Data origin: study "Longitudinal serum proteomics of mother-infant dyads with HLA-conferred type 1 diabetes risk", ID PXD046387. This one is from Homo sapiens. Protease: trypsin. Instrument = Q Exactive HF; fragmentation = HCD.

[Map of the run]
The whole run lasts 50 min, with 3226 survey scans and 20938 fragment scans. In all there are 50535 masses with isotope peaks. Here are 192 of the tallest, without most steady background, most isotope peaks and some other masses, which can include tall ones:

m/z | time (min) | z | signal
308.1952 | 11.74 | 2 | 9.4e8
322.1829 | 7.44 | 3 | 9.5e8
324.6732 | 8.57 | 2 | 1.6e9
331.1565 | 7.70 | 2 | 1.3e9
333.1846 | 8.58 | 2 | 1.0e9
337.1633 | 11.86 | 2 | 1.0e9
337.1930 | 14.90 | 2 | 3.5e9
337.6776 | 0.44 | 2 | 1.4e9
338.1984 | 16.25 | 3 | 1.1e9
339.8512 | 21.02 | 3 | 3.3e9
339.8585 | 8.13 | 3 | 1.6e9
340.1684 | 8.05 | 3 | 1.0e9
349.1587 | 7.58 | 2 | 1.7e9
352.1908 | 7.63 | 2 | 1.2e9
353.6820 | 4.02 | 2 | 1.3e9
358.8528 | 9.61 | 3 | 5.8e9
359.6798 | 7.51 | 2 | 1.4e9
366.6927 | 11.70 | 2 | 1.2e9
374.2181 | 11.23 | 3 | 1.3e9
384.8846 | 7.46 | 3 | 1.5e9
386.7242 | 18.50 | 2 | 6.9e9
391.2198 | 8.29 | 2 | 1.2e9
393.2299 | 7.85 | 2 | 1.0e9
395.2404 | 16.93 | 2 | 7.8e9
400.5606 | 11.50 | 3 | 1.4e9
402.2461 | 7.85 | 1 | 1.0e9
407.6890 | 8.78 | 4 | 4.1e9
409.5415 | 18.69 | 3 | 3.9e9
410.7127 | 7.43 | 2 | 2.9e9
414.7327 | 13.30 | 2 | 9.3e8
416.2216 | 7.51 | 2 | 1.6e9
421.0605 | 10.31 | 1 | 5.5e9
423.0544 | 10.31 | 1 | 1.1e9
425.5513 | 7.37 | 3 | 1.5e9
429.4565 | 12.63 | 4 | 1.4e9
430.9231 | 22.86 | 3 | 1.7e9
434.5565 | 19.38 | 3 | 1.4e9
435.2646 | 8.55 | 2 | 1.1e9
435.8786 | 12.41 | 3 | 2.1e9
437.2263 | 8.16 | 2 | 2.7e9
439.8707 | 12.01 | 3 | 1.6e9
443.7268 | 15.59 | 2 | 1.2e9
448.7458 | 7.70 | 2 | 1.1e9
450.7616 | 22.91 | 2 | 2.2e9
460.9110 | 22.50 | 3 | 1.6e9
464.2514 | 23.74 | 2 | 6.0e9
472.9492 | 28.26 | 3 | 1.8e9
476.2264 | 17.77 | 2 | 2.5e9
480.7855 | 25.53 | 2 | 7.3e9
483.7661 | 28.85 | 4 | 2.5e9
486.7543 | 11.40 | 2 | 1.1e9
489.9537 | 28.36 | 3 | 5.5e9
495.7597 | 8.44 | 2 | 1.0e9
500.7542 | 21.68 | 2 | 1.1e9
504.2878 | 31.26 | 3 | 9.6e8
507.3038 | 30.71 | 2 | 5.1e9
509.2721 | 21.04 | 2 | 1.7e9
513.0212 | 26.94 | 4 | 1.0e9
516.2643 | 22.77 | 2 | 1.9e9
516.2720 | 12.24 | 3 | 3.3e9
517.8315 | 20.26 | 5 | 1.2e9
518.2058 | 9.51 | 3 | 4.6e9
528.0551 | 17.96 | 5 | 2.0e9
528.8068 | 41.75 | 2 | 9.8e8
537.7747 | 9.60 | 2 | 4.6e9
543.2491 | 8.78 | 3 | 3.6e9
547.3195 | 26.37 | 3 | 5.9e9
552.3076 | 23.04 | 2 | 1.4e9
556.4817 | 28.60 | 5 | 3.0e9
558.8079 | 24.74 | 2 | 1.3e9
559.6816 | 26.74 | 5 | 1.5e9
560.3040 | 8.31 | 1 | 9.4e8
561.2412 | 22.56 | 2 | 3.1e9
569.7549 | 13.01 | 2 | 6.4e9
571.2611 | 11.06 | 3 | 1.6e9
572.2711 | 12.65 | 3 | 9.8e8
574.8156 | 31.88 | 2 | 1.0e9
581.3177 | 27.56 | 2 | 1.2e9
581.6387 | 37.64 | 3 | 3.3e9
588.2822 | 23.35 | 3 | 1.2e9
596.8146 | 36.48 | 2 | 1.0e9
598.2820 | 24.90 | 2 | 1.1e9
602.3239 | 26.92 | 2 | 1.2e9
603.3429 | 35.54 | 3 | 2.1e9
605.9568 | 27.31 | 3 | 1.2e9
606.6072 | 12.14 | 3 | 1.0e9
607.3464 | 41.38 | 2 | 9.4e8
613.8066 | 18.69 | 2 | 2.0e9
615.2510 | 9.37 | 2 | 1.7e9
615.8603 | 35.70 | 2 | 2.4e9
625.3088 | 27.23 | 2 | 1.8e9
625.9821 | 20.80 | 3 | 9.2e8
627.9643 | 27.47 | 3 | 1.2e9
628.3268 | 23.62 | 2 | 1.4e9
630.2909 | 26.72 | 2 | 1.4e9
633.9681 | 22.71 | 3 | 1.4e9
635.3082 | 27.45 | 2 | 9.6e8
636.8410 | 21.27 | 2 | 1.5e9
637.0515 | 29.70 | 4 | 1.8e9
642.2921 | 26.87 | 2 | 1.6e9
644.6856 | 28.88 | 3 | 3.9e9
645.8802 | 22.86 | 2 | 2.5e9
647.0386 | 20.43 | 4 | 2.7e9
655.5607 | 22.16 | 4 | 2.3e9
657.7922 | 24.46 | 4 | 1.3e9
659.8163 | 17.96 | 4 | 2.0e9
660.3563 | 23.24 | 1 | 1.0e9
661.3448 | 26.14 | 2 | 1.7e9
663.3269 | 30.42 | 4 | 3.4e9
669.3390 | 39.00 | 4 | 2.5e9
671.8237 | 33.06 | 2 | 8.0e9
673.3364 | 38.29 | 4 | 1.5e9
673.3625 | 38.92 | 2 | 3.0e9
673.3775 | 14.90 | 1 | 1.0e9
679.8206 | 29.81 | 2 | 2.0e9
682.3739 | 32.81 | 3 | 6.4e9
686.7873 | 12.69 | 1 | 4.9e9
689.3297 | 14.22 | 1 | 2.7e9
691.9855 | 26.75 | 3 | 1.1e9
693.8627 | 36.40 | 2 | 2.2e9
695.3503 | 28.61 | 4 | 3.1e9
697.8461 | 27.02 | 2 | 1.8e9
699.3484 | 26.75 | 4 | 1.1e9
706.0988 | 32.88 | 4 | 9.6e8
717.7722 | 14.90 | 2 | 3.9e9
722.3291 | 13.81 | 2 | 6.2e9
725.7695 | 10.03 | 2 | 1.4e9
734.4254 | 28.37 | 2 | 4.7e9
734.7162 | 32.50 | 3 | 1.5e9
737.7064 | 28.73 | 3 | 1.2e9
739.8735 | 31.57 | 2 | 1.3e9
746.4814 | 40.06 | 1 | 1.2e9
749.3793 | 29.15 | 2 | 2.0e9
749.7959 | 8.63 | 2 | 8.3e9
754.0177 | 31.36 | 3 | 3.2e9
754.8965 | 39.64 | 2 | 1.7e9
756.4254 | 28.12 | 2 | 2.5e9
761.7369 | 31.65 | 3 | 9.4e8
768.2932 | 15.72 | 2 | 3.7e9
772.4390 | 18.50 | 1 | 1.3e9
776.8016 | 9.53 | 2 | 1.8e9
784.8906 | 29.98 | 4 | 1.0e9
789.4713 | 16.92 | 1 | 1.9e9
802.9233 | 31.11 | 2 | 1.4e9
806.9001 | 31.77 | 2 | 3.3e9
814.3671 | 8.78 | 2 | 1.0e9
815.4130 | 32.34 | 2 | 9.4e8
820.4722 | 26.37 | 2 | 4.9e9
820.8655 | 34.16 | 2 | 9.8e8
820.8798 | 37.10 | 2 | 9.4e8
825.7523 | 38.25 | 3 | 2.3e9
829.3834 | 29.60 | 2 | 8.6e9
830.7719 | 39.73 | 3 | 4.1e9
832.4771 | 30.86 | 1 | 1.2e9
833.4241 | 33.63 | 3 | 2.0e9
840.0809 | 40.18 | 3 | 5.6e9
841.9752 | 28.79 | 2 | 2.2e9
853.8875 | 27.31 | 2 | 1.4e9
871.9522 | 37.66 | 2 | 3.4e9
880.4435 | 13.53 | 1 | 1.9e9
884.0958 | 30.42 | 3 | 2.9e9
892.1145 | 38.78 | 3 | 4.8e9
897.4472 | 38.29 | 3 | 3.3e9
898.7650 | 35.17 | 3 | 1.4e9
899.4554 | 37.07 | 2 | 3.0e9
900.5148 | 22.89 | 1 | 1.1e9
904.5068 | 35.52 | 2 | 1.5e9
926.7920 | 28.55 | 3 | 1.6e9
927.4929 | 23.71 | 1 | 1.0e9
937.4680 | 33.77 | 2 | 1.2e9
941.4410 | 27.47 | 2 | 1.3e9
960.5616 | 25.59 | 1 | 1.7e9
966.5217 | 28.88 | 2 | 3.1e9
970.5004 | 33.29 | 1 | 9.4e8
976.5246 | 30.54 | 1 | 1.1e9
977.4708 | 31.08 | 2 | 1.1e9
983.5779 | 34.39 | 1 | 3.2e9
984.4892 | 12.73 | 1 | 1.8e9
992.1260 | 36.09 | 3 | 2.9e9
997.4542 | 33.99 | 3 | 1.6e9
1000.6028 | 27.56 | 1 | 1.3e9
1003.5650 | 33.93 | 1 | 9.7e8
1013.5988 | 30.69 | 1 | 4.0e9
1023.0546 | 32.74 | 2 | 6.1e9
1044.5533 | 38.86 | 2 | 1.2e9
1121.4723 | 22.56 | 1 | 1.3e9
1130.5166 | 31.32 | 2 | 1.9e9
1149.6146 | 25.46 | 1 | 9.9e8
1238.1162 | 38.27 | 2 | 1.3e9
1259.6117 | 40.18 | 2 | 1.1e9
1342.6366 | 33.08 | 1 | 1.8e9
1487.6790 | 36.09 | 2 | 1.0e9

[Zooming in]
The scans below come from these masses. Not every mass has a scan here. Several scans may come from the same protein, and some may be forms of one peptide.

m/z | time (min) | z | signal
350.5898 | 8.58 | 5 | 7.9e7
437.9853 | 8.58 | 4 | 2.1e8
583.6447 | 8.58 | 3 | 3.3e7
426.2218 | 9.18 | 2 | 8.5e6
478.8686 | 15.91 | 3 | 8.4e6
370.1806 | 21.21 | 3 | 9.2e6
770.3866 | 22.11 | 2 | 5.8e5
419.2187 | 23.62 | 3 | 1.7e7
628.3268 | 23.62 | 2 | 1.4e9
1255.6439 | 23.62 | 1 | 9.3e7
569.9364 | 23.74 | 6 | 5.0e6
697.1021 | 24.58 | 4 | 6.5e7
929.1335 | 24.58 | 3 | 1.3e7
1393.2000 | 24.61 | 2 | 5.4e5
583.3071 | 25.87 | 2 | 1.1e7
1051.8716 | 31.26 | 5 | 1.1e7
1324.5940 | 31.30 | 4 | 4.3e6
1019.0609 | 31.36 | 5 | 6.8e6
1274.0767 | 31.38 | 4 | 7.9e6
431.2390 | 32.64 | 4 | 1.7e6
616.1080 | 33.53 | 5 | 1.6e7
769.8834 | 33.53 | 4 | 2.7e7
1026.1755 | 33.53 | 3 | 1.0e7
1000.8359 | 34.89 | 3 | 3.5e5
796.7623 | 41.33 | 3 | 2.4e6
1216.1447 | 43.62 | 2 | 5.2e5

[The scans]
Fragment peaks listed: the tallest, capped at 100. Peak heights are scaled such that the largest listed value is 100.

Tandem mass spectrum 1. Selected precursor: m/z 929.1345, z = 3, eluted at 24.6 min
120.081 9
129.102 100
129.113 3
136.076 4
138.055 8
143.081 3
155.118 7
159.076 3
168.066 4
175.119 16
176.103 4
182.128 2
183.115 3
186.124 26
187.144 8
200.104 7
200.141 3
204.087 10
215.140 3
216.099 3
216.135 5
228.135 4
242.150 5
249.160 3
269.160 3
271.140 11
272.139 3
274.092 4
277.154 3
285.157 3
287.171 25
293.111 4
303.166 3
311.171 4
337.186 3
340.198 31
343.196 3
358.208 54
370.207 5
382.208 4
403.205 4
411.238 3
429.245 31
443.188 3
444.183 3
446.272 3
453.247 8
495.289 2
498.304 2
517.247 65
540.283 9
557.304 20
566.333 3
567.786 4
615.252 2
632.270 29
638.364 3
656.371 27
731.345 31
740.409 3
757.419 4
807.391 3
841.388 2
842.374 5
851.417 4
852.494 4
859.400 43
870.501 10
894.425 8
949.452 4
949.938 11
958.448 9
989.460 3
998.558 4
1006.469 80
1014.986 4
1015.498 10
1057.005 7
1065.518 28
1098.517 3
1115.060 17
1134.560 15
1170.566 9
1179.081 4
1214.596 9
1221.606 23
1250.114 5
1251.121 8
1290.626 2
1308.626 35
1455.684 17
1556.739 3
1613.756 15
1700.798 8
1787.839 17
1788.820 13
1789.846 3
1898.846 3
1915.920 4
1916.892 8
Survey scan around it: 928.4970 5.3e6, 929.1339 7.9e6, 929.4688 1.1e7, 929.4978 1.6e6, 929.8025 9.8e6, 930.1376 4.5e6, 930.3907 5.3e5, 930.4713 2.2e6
Identified fragments:
120.081  immonium F
129.113  immonium R
143.081  internal AA
159.076  b(2)
175.119  y(1)
186.124  internal GK
187.144  internal TI-CO
200.104  internal AQ
200.141  internal KA
215.140  internal TI
216.099  internal QS
216.135  internal SK
228.135  internal QV
242.150  internal IQ
269.160  b(3)-H2O
271.140  internal AAQ
272.139  y(2)-NH3
285.157  internal SSK-H2O
287.171  b(3)
303.166  internal SSK
340.198  b(4)-H2O
343.196  internal TIQ
358.208  b(4)
370.207  b(8)-H2O(2+)
403.205  y(3)
411.238  b(5)-H2O
429.245  b(5)
443.188  internal VDNN
517.247  y(4)
540.283  b(6)-NH3
557.304  b(6)
567.786  y(9)(2+)
615.252  y(5)-NH3
632.270  y(5)
638.364  b(7)-H2O
656.371  b(7)
731.345  y(6)
757.419  b(8)
807.391  y(14)(2+)
841.388  y(7)-H2O
842.374  y(7)-NH3
852.494  b(9)-H2O
859.400  y(7)
870.501  b(9)
894.425  y(16)(2+)
949.452  y(17)-H2O(2+)
949.938  y(17)-NH3(2+)
958.448  y(17)(2+)
998.558  b(10)
1006.469  y(8)
1014.986  y(18)(2+)
1057.005  y(19)-NH3(2+)
1065.518  y(19)(2+)
1115.060  y(20)(2+)
1134.560  y(9)
1170.566  y(21)-NH3(2+)
1179.081  y(21)(2+)
1214.596  y(22)(2+)
1221.606  y(10)
1250.114  y(23)(2+)
1290.626  y(11)-H2O
1308.626  y(11)
1455.684  y(12)
1556.739  y(13)
1613.756  y(14)
1700.798  y(15)
1787.839  y(16)
1898.846  y(17)-NH3
Shortlist:
  TGKAAQVTIQSSGTFSSKFQVDNNNR (confidence 99%)

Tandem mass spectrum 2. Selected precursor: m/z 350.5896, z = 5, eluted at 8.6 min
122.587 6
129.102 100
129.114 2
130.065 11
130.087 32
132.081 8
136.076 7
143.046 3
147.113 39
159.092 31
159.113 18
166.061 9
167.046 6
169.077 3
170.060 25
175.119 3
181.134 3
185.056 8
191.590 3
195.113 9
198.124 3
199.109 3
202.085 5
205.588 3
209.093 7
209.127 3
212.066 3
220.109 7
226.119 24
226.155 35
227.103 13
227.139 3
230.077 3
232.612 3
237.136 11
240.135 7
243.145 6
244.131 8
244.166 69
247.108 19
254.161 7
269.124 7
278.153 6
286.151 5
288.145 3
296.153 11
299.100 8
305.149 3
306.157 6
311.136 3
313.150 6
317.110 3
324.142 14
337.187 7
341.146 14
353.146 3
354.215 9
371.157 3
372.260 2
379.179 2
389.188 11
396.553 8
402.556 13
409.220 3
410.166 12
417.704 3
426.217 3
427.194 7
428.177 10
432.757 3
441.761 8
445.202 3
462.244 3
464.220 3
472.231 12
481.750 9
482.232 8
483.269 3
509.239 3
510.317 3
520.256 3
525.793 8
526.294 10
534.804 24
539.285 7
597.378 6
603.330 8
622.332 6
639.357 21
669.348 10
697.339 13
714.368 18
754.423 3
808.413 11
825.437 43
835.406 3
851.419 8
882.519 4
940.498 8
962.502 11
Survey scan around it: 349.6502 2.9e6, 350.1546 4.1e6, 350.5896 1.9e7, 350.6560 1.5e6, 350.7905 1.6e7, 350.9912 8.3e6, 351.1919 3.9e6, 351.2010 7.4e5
Identified fragments:
122.587  y(2)(2+)
129.102  y(1)-H2O
129.114  immonium R
130.087  y(1)-NH3
147.113  y(1)
159.092  immonium W
226.119  b(2)-H2O
226.155  y(2)-H2O
227.103  b(2)-NH3
227.139  y(2)-NH3
244.131  b(2)
244.166  y(2)
299.100  internal DNS-H2O
317.110  internal DNS
341.146  b(3)-NH3
354.215  internal PQK
372.260  y(3)
402.556  y(9)(3+)
427.194  b(4)-H2O
428.177  b(4)-NH3
432.757  y(7)-H2O(2+)
441.761  y(7)(2+)
445.202  b(4)
472.231  internal WER
510.317  internal RPQK
525.793  y(8)-H2O(2+)
526.294  y(8)-NH3(2+)
534.804  y(8)(2+)
597.378  y(5)
603.330  y(9)(2+)
882.519  y(7)
Shortlist:
  KDNSVHWERPQKPK (confidence 99%)

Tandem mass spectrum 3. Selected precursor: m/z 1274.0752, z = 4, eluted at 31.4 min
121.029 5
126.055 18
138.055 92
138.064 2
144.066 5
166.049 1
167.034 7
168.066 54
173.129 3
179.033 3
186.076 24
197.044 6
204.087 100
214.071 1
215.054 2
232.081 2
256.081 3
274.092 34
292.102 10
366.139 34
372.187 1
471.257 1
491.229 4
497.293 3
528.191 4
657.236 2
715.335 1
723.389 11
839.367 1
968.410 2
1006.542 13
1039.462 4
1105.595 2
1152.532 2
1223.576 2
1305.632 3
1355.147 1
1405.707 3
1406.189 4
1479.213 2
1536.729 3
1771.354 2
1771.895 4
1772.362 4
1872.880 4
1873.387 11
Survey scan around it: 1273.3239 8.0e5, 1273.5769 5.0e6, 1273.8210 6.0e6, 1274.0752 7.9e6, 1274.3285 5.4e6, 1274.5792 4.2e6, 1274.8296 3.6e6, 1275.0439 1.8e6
Identified fragments:
138.055  ox HexNAc fragment
144.066  ox HexNAc fragment
168.066  ox HexNAc-2H2O
173.129  a(2)
186.076  ox HexNAc-H2O
204.087  ox HexNAc
366.139  ox HexHexNAc
372.187  b(4)
471.257  b(5)
497.293  y(4)
528.191  ox Hex2HexNAc
715.335  b(7)-NH3
723.389  y(6)
1006.542  y(9)
1105.595  y(10)
1305.632  y(24)(2+)
1355.147  y(25)(2+)
1405.707  y(26)(2+)
1479.213  y(27)(2+)
1771.354  Y0(2+)
1872.880  Y1(2+)
1873.387  Y1(2+) iso1
Shortlist:
  SLGNVNFTVSAEALESQELC[Carbamidomethyl]GTEVPSVPEHGRK plus an N-glycan near 1550 Da; its composition is open, taking the precursor as the M+2 isotope peak (confidence 90%)

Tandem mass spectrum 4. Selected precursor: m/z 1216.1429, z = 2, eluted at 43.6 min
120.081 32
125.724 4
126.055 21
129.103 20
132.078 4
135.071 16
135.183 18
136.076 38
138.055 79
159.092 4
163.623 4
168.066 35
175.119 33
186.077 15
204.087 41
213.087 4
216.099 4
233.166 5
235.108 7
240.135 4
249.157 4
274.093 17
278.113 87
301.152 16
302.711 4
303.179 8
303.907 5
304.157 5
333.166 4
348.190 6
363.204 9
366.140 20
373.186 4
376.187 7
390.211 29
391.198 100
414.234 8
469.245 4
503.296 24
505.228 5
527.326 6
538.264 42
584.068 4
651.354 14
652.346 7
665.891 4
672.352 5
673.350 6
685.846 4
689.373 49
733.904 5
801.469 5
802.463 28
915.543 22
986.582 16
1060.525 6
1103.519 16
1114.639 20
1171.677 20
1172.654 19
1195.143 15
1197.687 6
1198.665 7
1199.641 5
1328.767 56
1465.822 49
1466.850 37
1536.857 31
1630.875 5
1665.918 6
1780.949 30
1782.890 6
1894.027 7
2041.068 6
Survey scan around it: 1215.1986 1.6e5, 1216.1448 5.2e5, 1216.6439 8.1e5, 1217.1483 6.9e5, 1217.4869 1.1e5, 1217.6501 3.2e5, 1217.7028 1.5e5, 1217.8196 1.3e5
Identified fragments:
120.081  immonium F
136.076  immonium Y
159.092  immonium W
175.119  y(1)
216.099  internal SQ
278.113  b(2)
301.152  internal TQA
303.179  y(2)
363.204  a(3)
373.186  b(3)-H2O
376.187  internal FID
390.211  y(3)
391.198  b(3)
414.234  internal ITQA
503.296  y(4)
505.228  internal FIDE
538.264  b(4)
651.354  b(5)
672.352  y(5)-NH3
689.373  y(5)
802.463  y(6)
915.543  y(7)
986.582  y(8)
1103.519  b(9)
1114.639  y(9)
1197.687  y(10)-H2O
1198.665  y(10)-NH3
1328.767  y(11)
1465.822  y(12)
1536.857  y(13)
1665.918  y(14)
1780.949  y(15)
1894.027  y(16)
2041.068  y(17)
Shortlist:
  [Carbamyl]-AYIFIDEAHITQALIWLSQR (confidence 90%)

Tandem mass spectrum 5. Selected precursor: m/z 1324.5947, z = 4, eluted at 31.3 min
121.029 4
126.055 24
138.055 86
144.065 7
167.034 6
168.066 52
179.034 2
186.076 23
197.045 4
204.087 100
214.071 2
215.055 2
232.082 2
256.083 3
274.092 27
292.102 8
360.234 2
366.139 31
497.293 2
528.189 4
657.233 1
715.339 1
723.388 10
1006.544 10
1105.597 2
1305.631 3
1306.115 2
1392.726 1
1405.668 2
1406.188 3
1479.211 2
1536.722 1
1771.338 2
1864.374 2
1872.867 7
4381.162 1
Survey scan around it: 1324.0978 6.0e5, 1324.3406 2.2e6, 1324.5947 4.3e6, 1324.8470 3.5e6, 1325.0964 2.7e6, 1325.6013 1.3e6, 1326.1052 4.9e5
Identified fragments:
138.055  ox HexNAc fragment
144.065  ox HexNAc fragment
168.066  ox HexNAc-2H2O
186.076  ox HexNAc-H2O
204.087  ox HexNAc
274.092  ox NeuAc-H2O
292.102  ox NeuAc
360.234  y(3)
366.139  ox HexHexNAc
497.293  y(4)
528.189  ox Hex2HexNAc
657.233  ox HexHexNAcNeuAc
715.339  b(7)-NH3
723.388  y(6)
1006.544  y(9)
1105.597  y(10)
1305.631  y(24)(2+)
1392.726  y(13)
1405.668  y(26)(2+)
1479.211  y(27)(2+)
1771.338  Y0(2+)
1872.867  Y1(2+)
Shortlist:
  SLGNVN[Glycan:HexNAc4Hex4NeuAc1]FTVSAEALESQELC[Carbamidomethyl]GTEVPSVPEHGRK at M+2 (confidence 90%)

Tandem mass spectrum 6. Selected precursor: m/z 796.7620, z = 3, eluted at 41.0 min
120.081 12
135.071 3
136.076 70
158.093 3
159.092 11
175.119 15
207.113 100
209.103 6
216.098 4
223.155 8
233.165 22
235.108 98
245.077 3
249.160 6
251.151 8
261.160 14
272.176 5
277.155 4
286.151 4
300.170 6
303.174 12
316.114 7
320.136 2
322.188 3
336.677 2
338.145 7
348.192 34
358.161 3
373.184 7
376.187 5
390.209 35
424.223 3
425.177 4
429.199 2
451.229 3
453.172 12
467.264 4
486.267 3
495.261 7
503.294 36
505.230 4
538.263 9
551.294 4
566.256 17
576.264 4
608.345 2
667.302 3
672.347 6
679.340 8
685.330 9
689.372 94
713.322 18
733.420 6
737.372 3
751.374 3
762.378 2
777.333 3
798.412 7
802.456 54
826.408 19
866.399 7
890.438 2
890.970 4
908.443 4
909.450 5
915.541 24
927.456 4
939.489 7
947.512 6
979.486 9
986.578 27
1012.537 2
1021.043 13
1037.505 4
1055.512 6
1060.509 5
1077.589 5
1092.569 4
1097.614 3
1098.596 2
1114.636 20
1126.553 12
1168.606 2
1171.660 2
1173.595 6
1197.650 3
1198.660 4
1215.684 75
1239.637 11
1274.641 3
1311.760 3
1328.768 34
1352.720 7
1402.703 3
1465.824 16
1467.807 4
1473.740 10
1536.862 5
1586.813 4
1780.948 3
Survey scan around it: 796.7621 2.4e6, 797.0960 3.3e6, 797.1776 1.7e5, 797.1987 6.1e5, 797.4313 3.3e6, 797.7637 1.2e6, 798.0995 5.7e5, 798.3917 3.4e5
Against scan 4, the neutral mass is about 43.01 Da lighter. The peaks in common include that scan's y(6), y(7), y(8), y(9), y(11), y(12), y(13) and y(15). Shifted by that mass: that scan's b(2) to 235.108, b(3) to 348.192, b(4) to 495.261, b(5) to 608.345, b(9) to 1060.509.
Identified fragments:
120.081  immonium F
136.076  immonium Y
158.093  y(1)-NH3
159.092  immonium W
175.119  y(1)
207.113  a(2)
209.103  internal AH
216.098  internal SQ
223.155  internal HI-CO
233.165  internal IF-CO
235.108  b(2)
245.077  internal DE
249.160  internal YI-CO
251.151  internal HI
261.160  internal IF
272.176  internal IW-CO
277.155  internal YI
286.151  y(2)-NH3
300.170  internal IW
303.174  y(2)
316.114  internal DEA
320.136  internal EAH-H2O
322.188  internal AHI
336.677  y(5)-NH3(2+)
338.145  internal EAH
348.192  b(3)
358.161  internal IDE
373.184  y(3)-NH3
376.187  internal FID
390.209  y(3)
424.223  internal YIF
429.199  internal IDEA
451.229  internal EAHI
453.172  internal DEAH
467.264  a(4)
486.267  y(4)-NH3
495.261  b(4)
503.294  y(4)
505.230  internal FIDE
608.345  b(5)
672.347  y(5)-NH3
689.372  y(5)
733.420  y(12)(2+)
737.372  b(13)(2+)
802.456  y(6)
890.970  y(15)(2+)
915.541  y(7)
947.512  y(16)(2+)
986.578  y(8)
1012.537  y(17)-NH3(2+)
1021.043  y(17)(2+)
1060.509  b(9)
1077.589  y(18)(2+)
1097.614  y(9)-NH3
1114.636  y(9)
1173.595  b(10)
1198.660  y(10)-NH3
1215.684  y(10)
1274.641  b(11)
1328.768  y(11)
1402.703  b(12)
1465.824  y(12)
1473.740  b(13)
1536.862  y(13)
1586.813  b(14)
1780.948  y(15)
Shortlist:
  AYIFIDEAHITQALIWLSQR (confidence 99%)

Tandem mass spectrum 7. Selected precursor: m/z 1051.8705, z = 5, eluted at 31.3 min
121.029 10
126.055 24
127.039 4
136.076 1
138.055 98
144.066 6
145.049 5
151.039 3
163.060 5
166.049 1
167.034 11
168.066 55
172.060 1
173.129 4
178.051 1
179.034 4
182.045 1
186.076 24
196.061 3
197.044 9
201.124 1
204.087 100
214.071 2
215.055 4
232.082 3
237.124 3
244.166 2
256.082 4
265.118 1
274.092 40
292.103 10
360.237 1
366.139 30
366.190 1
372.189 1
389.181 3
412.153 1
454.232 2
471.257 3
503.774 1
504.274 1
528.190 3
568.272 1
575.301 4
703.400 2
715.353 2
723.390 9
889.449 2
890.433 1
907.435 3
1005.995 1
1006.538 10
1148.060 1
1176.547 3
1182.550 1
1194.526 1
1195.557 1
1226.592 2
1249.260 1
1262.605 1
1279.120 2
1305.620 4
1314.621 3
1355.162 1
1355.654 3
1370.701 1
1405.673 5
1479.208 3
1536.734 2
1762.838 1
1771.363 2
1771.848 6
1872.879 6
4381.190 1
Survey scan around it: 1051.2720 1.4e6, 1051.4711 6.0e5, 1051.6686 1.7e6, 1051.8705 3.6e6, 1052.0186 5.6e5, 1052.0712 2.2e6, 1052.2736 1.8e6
Identified fragments:
138.055  ox HexNAc fragment
144.066  ox HexNAc fragment
168.066  ox HexNAc-2H2O
173.129  a(2)
186.076  ox HexNAc-H2O
201.124  b(2)
204.087  ox HexNAc
360.237  y(3)
366.139  ox HexHexNAc
372.189  b(4)
454.232  b(5)-NH3
471.257  b(5)
503.774  y(9)(2+)
504.274  y(9)(2+) iso1
528.190  ox Hex2HexNAc
568.272  b(6)-NH3
715.353  b(7)-NH3
723.390  y(6)
1006.538  y(9)
1226.592  y(22)(2+)
1305.620  y(24)(2+)
1355.162  y(25)(2+)
1355.654  y(25)(2+) iso1
1405.673  y(26)(2+)
1479.208  y(27)(2+)
1771.363  Y0(2+)
1872.879  Y1(2+)
Shortlist:
  SLGNVNFTVSAEALESQELC[Carbamidomethyl]GTEVPSVPEHGRK with an N-glycan of about 1712 Da, composition not settled, taking the precursor as the M+2 isotope peak (confidence 90%)

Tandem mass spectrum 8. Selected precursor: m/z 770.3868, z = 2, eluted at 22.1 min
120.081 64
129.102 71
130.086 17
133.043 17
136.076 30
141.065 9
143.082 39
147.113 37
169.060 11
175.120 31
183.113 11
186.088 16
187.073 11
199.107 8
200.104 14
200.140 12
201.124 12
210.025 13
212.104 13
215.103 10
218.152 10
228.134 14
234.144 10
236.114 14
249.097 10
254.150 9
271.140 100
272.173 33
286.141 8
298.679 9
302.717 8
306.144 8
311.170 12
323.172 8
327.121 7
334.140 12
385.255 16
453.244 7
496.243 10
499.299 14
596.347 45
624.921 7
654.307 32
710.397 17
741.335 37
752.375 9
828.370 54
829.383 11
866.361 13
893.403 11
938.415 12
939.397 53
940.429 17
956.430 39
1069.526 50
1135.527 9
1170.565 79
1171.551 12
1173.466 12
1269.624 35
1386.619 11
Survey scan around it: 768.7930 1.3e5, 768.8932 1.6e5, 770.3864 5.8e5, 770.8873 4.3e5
Identified fragments:
120.081  immonium F
129.102  y(1)-H2O
130.086  y(1)-NH3
143.082  b(2)
147.113  y(1)
183.113  internal VT-H2O
200.104  internal AQ
200.140  internal QV-CO
201.124  internal VT
228.134  internal QV
234.144  y(2)
271.140  b(3)
306.144  internal GTF
453.244  b(5)-H2O
496.243  y(4)
654.307  y(6)
741.335  y(7)
828.370  y(8)
938.415  y(9)-H2O
939.397  y(9)-NH3
956.430  y(9)
1069.526  y(10)
1170.565  y(11)
1269.624  y(12)
Shortlist:
  AAQVTIQSSGTFS[Formyl]SK (confidence 70%)
  AAQVTIQSSGTFSS[Formyl]K (confidence 10%)
  other (confidence 20%)
Same sequence; the site is what is uncertain.

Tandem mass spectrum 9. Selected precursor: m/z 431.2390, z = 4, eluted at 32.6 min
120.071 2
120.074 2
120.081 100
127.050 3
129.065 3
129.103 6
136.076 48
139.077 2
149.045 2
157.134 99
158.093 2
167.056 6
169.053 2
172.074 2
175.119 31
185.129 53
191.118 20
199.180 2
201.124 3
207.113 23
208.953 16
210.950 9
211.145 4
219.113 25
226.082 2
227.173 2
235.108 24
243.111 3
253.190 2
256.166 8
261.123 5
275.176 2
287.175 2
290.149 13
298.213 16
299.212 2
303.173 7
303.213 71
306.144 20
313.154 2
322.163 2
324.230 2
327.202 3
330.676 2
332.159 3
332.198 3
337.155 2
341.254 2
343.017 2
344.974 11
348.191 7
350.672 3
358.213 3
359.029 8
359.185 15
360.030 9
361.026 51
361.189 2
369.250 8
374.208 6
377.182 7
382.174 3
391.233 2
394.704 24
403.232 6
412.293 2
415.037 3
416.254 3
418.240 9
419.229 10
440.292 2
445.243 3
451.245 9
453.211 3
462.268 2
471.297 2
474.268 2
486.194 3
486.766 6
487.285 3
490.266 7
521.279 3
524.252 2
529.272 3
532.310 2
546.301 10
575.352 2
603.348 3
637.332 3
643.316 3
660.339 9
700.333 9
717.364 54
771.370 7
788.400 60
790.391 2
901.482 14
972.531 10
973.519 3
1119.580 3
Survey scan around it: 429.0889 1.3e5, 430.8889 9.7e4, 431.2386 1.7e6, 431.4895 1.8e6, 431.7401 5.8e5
Identified fragments:
120.081  immonium F
129.065  internal AG
136.076  immonium Y
157.134  a(2)
158.093  y(1)-NH3
175.119  y(1)
185.129  b(2)
191.118  internal AF-CO
199.180  internal LL-CO
207.113  internal AY-CO
219.113  internal AF
227.173  internal LL
235.108  internal AY
243.111  internal NQ
256.166  internal ALA
290.149  internal AFA
298.213  b(3)
303.213  y(2)
306.144  internal AYA
322.163  y(5)-NH3(2+)
330.676  y(5)(2+)
332.198  internal FAL
341.254  a(4)
348.191  internal LAY
350.672  y(6)-NH3(2+)
359.185  y(6)(2+)
369.250  b(4)
382.174  internal YAF
394.704  y(7)(2+)
403.232  internal AFAL
418.240  y(3)
419.229  internal LAYA
451.245  y(8)(2+)
453.211  internal AYAF
486.766  y(9)(2+)
529.272  y(4)-NH3
532.310  b(5)
546.301  y(4)
575.352  a(6)
603.348  b(6)
643.316  y(5)-NH3
660.339  y(5)
700.333  y(6)-NH3
717.364  y(6)
771.370  y(7)-NH3
788.400  y(7)
901.482  y(8)
972.531  y(9)
1119.580  y(10)
Shortlist:
  ALLAYAFALAGNQDKR (confidence 99%)

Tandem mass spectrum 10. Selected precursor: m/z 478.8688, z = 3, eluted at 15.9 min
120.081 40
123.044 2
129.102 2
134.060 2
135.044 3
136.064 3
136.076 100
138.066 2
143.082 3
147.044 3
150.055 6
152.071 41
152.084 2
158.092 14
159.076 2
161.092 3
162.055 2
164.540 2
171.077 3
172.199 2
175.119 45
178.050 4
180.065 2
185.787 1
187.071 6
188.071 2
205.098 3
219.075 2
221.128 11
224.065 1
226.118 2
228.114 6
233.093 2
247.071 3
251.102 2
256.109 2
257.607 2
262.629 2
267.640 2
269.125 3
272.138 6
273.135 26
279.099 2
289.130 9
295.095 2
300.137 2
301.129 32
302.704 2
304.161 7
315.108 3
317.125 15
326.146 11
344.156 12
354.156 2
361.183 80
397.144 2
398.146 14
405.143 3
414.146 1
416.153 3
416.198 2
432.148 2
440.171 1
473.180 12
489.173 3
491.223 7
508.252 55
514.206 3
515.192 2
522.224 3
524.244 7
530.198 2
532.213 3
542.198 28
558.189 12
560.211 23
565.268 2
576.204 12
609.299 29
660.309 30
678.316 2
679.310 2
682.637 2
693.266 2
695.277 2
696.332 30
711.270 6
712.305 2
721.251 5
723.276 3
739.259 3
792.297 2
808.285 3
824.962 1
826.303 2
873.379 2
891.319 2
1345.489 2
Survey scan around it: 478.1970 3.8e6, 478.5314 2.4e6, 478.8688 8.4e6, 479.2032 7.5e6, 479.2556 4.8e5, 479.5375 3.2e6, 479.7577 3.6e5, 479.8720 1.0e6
Identified fragments:
120.081  immonium F
136.076  immonium Y
158.092  y(1)-NH3
159.076  internal GE-CO
175.119  y(1)
187.071  internal GE
205.098  internal FG
233.093  internal SY-H2O
251.102  internal SY
279.099  internal YD
289.130  a(2)
304.161  y(2)
317.125  b(2)
344.156  y(3)-NH3
361.183  y(3)
432.148  b(3)
489.173  b(4)
491.223  y(4)-NH3
508.252  y(4)
558.189  b(5)-H2O
576.204  b(5)
609.299  y(5)
678.316  y(6)-H2O
679.310  y(6)-NH3
696.332  y(6)
721.251  b(6)-H2O
808.285  b(7)-H2O
826.303  b(7)
Shortlist:
  H[Oxidation]YDGSYSTFGER (confidence 40%)
  other (confidence 60%)

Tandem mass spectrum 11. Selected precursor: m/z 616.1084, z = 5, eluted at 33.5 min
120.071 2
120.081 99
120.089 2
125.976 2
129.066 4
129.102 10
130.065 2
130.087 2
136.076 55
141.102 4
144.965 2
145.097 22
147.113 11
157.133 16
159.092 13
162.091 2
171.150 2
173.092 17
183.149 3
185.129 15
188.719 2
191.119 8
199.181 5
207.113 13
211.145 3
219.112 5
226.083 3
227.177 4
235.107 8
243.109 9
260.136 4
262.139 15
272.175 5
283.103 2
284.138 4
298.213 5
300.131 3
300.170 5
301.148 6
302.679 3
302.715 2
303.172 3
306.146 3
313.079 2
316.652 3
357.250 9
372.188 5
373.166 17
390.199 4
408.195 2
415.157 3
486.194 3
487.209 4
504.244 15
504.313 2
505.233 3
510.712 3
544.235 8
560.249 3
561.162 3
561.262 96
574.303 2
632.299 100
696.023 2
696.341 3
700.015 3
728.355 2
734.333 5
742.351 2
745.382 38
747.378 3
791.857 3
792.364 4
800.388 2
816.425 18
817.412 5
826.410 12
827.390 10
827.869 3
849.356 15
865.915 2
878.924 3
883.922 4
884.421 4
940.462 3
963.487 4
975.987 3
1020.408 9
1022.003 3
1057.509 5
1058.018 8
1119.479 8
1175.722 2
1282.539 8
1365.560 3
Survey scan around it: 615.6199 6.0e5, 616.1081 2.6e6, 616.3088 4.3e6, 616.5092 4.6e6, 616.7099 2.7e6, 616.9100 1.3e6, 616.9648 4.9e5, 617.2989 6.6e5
Identified fragments:
120.081  immonium F
129.066  internal AG
129.102  y(1)-H2O
130.087  y(1)-NH3
136.076  immonium Y
145.097  a(2)
147.113  y(1)
157.133  internal AL-CO
173.092  b(2)
185.129  internal AL
191.119  internal AF-CO
199.181  internal LL-CO
207.113  internal AY-CO
219.112  internal AF
227.177  internal LL
235.107  internal AY
243.109  internal NQ
262.139  y(2)
298.213  internal ALL
300.131  internal GNQ
301.148  b(3)
306.146  internal AYA
316.652  y(6)(2+)
372.188  y(3)-H2O
373.166  y(3)-NH3
390.199  y(3)
415.157  internal GNQD
487.209  b(5)
504.244  y(4)
510.712  b(10)(2+)
544.235  y(5)-NH3
560.249  b(11)(2+)
561.262  y(5)
632.299  y(6)
728.355  y(7)-NH3
745.382  y(7)
791.857  b(15)(2+)
792.364  b(15)(2+) iso1
816.425  y(8)
940.462  b(18)(2+)
963.487  y(9)
1020.408  b(10)
1022.003  b(19)(2+)
1057.509  b(20)(2+)
1058.018  b(20)(2+) iso1
1119.479  b(11)
1282.539  b(12)
1365.560  b(13)-H2O
Shortlist:
  TAQEGDHGSHVYTKALLAYAFALAGNQDK (confidence 99%)

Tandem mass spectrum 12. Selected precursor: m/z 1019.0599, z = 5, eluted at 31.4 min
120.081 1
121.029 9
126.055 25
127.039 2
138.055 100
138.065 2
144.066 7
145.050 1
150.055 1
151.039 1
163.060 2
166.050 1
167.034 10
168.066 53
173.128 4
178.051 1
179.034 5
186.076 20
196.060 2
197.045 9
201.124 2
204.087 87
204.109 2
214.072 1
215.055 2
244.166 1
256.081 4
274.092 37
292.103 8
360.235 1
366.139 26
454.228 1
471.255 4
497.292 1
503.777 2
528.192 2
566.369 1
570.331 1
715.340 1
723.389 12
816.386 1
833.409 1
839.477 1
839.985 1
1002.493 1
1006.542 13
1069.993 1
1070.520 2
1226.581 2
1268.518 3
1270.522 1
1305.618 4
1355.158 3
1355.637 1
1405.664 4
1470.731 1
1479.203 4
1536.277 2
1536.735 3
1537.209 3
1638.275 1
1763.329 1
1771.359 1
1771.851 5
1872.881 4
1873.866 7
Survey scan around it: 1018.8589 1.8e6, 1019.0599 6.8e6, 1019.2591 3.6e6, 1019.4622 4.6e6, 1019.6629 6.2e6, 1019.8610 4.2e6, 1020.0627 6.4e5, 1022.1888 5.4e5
Identified fragments:
120.081  immonium F
138.055  ox HexNAc fragment
144.066  ox HexNAc fragment
168.066  ox HexNAc-2H2O
173.128  a(2)
186.076  ox HexNAc-H2O
201.124  b(2)
204.087  ox HexNAc
274.092  ox NeuAc-H2O
292.103  ox NeuAc
360.235  y(3)
366.139  ox HexHexNAc
454.228  b(5)-NH3
471.255  b(5)
497.292  y(4)
503.777  y(9)(2+)
528.192  ox Hex2HexNAc
715.340  b(7)-NH3
723.389  y(6)
816.386  b(8)-NH3
833.409  b(8)
1002.493  b(10)-NH3
1006.542  y(9)
1069.993  y(19)(2+)
1226.581  y(22)(2+)
1305.618  y(24)(2+)
1355.158  y(25)(2+)
1405.664  y(26)(2+)
1470.731  y(27)-NH3(2+)
1479.203  y(27)(2+)
1771.359  Y0(2+)
1771.851  Y0(2+) iso1
1872.881  Y1(2+)
Shortlist:
  SLGNVN[Glycan:HexNAc3Hex4NeuAc1]FTVSAEALESQELC[Carbamidomethyl]GTEVPSVPEHGRK at M+1 (confidence 90%)

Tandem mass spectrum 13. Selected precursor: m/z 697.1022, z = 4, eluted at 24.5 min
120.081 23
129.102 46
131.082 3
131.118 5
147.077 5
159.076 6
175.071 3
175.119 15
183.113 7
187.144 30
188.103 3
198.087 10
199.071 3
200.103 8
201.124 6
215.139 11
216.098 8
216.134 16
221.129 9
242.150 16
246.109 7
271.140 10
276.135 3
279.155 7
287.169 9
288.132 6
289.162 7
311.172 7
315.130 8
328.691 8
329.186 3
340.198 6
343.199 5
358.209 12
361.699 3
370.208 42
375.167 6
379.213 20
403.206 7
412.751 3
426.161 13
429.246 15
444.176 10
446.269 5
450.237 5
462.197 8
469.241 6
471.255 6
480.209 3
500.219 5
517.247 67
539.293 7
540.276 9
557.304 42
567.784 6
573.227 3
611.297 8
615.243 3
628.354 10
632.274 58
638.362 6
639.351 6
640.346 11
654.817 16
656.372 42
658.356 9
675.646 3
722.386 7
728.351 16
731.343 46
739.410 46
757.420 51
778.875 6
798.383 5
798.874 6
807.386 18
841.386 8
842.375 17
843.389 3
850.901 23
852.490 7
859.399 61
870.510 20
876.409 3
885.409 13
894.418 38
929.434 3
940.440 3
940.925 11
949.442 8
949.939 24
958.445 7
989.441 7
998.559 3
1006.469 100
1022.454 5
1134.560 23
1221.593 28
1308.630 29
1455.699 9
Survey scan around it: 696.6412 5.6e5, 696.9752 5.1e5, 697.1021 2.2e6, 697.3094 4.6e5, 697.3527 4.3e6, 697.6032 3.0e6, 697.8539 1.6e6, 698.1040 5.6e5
The same neutral mass as scan 1, at another charge and at about the same time. Recurring here: that scan's y(9), y(9)(2+), y(10), y(11), y(12), y(14)(2+), y(16)(2+) and y(17)(2+).
Identified fragments:
120.081  immonium F
131.082  a(2)
147.077  internal SS-CO
159.076  b(2)
175.071  internal SS
175.119  y(1)
183.113  internal VT-H2O
187.144  internal TI-CO
188.103  internal QS-CO
198.087  internal QS-H2O
200.103  internal AQ
201.124  internal VT
215.139  internal TI
216.098  internal QS
216.134  internal SK
242.150  internal IQ
246.109  internal SGT
271.140  internal AAQ
276.135  internal FQ
279.155  b(6)(2+)
287.169  b(3)
289.162  y(2)
328.691  b(7)(2+)
340.198  b(4)-H2O
343.199  internal TIQ
358.209  b(4)
370.208  b(8)-H2O(2+)
379.213  b(8)(2+)
403.206  y(3)
429.246  b(5)
450.237  internal FSSK
500.219  y(4)-NH3
517.247  y(4)
539.293  b(6)-H2O
540.276  b(6)-NH3
557.304  b(6)
567.784  y(9)(2+)
611.297  y(10)(2+)
615.243  y(5)-NH3
632.274  y(5)
638.362  b(7)-H2O
639.351  b(7)-NH3
654.817  y(11)(2+)
656.372  b(7)
728.351  y(12)(2+)
731.343  y(6)
739.410  b(8)-H2O
757.420  b(8)
778.875  y(13)(2+)
798.383  y(14)-H2O(2+)
798.874  y(14)-NH3(2+)
807.386  y(14)(2+)
841.386  y(7)-H2O
842.375  y(7)-NH3
850.901  y(15)(2+)
852.490  b(9)-H2O
859.399  y(7)
870.510  b(9)
885.409  y(16)-H2O(2+)
894.418  y(16)(2+)
949.442  y(17)-H2O(2+)
949.939  y(17)-NH3(2+)
958.445  y(17)(2+)
989.441  y(8)-NH3
998.559  b(10)
1006.469  y(8)
1134.560  y(9)
1221.593  y(10)
1308.630  y(11)
1455.699  y(12)
Shortlist:
  TGKAAQVTIQSSGTFSSKFQVDNNNR (confidence 99%)

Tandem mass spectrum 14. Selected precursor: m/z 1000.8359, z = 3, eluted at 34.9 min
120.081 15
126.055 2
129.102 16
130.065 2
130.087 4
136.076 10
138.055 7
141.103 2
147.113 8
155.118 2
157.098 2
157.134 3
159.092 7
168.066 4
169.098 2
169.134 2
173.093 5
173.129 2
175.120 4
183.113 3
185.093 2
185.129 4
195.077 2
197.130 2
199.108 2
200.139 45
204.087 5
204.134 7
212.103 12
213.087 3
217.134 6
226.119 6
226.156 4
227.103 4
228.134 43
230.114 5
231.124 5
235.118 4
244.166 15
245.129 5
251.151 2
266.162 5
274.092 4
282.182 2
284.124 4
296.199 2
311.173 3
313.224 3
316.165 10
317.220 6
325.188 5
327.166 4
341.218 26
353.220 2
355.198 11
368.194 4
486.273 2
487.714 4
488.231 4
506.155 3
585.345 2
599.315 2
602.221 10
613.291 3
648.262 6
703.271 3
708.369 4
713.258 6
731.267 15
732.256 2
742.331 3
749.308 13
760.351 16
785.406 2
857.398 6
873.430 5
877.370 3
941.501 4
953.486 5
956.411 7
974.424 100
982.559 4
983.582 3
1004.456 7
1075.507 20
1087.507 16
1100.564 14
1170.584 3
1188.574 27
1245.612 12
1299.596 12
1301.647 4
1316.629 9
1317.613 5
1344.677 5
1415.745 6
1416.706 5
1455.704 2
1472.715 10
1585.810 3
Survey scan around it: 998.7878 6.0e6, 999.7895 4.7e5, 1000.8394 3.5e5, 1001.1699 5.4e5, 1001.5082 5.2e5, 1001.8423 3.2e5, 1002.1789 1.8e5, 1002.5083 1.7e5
Identified fragments:
120.081  immonium F
129.102  y(1)-H2O
130.087  y(1)-NH3
147.113  y(1)
157.098  internal GV
157.134  internal AL-CO
185.129  internal AL
199.108  internal PE-CO
200.139  a(2)
212.103  internal QT-H2O
217.134  internal FP-CO
226.119  internal PQ
226.156  y(2)-H2O
227.103  internal PE
228.134  b(2)
230.114  internal QT
244.166  y(2)
245.129  internal FP
313.224  a(3)
316.165  internal PFA
327.166  internal PQT
341.218  b(3)
355.198  y(3)-H2O
486.273  internal PFALG
487.714  y(8)(2+)
488.231  y(4)
506.155  internal TC[Carbamidomethyl]DE
599.315  b(10)(2+)
602.221  internal PQTC[Carbamidomethyl]D
648.262  y(5)
708.369  b(12)(2+)
731.267  internal PQTC[Carbamidomethyl]DE
749.308  y(6)
760.351  internal PEKEEF
877.370  y(7)
953.486  b(8)
956.411  y(8)-H2O
974.424  y(8)
1087.507  y(9)
1100.564  b(9)
1188.574  y(10)
1299.596  y(11)-NH3
1316.629  y(11)
1344.677  b(11)
1415.745  b(12)
1455.704  y(13)-NH3
1472.715  y(13)
1585.810  b(14)
Shortlist:
  NILPEKEEFPFALGVQTLPQTC[Carbamidomethyl]DEPK (confidence 99%)

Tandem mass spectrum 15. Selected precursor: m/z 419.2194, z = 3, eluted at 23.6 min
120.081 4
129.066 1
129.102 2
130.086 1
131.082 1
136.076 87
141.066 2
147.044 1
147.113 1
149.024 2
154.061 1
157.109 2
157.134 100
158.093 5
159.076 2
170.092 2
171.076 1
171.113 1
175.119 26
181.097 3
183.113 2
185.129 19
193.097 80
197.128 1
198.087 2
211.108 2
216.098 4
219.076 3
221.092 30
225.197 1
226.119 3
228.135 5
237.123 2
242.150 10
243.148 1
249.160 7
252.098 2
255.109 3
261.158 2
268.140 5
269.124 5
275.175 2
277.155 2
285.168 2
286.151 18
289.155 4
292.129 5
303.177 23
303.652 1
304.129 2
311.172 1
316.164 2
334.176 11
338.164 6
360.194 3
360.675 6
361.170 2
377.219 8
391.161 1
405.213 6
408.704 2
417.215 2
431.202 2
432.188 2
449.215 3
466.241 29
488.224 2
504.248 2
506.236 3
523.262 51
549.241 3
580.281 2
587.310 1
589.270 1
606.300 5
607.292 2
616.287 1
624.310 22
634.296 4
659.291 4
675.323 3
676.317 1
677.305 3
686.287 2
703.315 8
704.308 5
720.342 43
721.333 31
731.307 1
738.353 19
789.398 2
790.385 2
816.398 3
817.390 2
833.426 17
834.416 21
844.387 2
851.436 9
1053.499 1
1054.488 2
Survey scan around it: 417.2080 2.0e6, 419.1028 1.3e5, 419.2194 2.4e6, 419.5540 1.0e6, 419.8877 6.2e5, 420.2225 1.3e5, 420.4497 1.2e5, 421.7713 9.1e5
Identified fragments:
131.082  internal TG-CO
136.076  immonium Y
141.066  internal TG-H2O
157.109  y(1)-H2O
157.134  a(2)
158.093  y(1)-NH3
159.076  internal TG
171.113  internal IG
175.119  y(1)
185.129  b(2)
193.097  internal GY-CO
198.087  internal NT-H2O
216.098  internal NT
221.092  internal GY
228.135  internal LN
242.150  b(3)
249.160  internal YL-CO
277.155  internal YL
285.168  y(2)-H2O
286.151  y(2)-NH3
292.129  internal YQ
303.177  y(2)
303.652  y(5)-H2O(2+)
334.176  internal IGY
360.675  y(6)-H2O(2+)
361.170  y(6)-NH3(2+)
377.219  a(4)
405.213  b(4)
417.215  y(7)-H2O(2+)
449.215  y(3)-NH3
466.241  y(3)
506.236  y(4)-NH3
523.262  y(4)
606.300  y(5)-H2O
624.310  y(5)
720.342  y(6)-H2O
721.333  y(6)-NH3
738.353  y(6)
833.426  y(7)-H2O
834.416  y(7)-NH3
851.436  y(7)
1054.488  y(9)-NH3
Shortlist:
  AIGYLNTGYQR (confidence 99%)

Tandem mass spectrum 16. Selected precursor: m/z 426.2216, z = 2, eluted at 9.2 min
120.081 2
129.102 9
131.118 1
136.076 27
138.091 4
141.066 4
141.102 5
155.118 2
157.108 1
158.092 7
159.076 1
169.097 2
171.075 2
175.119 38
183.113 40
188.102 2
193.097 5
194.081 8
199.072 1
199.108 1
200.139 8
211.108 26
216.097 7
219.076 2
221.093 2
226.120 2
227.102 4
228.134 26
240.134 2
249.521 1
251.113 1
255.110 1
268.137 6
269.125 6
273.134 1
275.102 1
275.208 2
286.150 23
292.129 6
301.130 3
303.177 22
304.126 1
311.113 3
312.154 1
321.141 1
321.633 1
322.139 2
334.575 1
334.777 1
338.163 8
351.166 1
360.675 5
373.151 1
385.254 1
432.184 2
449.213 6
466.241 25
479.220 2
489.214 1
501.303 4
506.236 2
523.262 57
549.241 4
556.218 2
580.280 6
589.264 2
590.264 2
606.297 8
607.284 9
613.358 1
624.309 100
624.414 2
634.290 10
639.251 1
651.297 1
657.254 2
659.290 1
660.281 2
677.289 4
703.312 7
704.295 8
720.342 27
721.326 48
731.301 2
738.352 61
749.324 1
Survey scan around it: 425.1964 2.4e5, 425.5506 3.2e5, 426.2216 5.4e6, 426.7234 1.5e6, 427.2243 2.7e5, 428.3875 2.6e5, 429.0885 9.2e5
Against scan 15, this peptide measures about 404.21 Da lighter. Shared peaks include scan 15's y(1), y(2), y(3), y(4), y(5) and y(6).
Identified fragments:
136.076  immonium Y
141.066  internal TG-H2O
157.108  y(1)-H2O
158.092  y(1)-NH3
159.076  internal TG
175.119  y(1)
188.102  internal NT-CO
193.097  internal GY-CO
200.139  a(2)
211.108  b(2)-NH3
216.097  internal NT
221.093  internal GY
228.134  b(2)
286.150  y(2)-NH3
292.129  internal YQ
303.177  y(2)
312.154  b(3)-NH3
322.139  internal TGY
360.675  y(6)-H2O(2+)
449.213  y(3)-NH3
466.241  y(3)
506.236  y(4)-NH3
523.262  y(4)
606.297  y(5)-H2O
607.284  y(5)-NH3
624.309  y(5)
720.342  y(6)-H2O
721.326  y(6)-NH3
738.352  y(6)
Shortlist:
  LNTGYQR (confidence 99%)

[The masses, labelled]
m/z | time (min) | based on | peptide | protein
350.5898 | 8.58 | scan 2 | KDNSVHWERPQKPK | A2M
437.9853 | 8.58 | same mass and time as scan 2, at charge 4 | KDNSVHWERPQKPK | A2M
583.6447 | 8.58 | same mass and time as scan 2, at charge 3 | KDNSVHWERPQKPK | A2M
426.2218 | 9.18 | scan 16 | LNTGYQR | A2M
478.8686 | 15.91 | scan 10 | H[Oxidation]YDGSYSTFGER (only a guess) | A2M, if the peptide is right
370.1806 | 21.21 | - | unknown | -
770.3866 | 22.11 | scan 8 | AAQVTIQSSGTFS[Formyl]SK (site uncertain) | A2M
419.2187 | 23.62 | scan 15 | AIGYLNTGYQR | A2M
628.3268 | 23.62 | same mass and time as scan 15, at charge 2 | AIGYLNTGYQR | A2M
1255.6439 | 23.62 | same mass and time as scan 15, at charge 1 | AIGYLNTGYQR | A2M
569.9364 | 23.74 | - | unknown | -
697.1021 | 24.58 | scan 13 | TGKAAQVTIQSSGTFSSKFQVDNNNR | A2M
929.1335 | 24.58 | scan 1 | TGKAAQVTIQSSGTFSSKFQVDNNNR | A2M
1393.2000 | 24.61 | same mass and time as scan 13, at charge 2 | TGKAAQVTIQSSGTFSSKFQVDNNNR | A2M
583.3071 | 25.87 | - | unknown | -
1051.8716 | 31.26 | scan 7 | SLGNVNFTVSAEALESQELC[Carbamidomethyl]GTEVPSVPEHGRK with an N-glycan of about 1712 Da, composition not settled, taking the precursor as the M+2 isotope peak | A2M
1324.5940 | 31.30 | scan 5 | SLGNVN[Glycan:HexNAc4Hex4NeuAc1]FTVSAEALESQELC[Carbamidomethyl]GTEVPSVPEHGRK at M+2 | A2M
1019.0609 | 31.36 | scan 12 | SLGNVN[Glycan:HexNAc3Hex4NeuAc1]FTVSAEALESQELC[Carbamidomethyl]GTEVPSVPEHGRK at M+1 | A2M
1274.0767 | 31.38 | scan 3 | SLGNVNFTVSAEALESQELC[Carbamidomethyl]GTEVPSVPEHGRK with an N-glycan of about 1550 Da, composition not settled, taking the precursor as the M+2 isotope peak | A2M
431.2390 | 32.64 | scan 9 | ALLAYAFALAGNQDKR | A2M
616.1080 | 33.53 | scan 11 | TAQEGDHGSHVYTKALLAYAFALAGNQDK | A2M
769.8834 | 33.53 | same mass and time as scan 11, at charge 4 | TAQEGDHGSHVYTKALLAYAFALAGNQDK | A2M
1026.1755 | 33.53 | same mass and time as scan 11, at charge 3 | TAQEGDHGSHVYTKALLAYAFALAGNQDK | A2M
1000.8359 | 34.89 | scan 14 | NILPEKEEFPFALGVQTLPQTC[Carbamidomethyl]DEPK | A2M
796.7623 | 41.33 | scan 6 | AYIFIDEAHITQALIWLSQR | A2M
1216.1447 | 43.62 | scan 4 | [Carbamyl]-AYIFIDEAHITQALIWLSQR | A2M

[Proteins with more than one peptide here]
- Scans 1, 2, 3, 4, 5, 6, 7, 8, 9, 11, 12, 13, 14, 15 and 16: 10 peptides of Alpha-2-macroglobulin (A2M, P01023). These scans cover residues 864-896, 1004-1014, 1054-1073, 1134-1163, 1177-1190, 1272-1297 and 1331-1356 of its 1474 residues. Scan 10 may belong here too.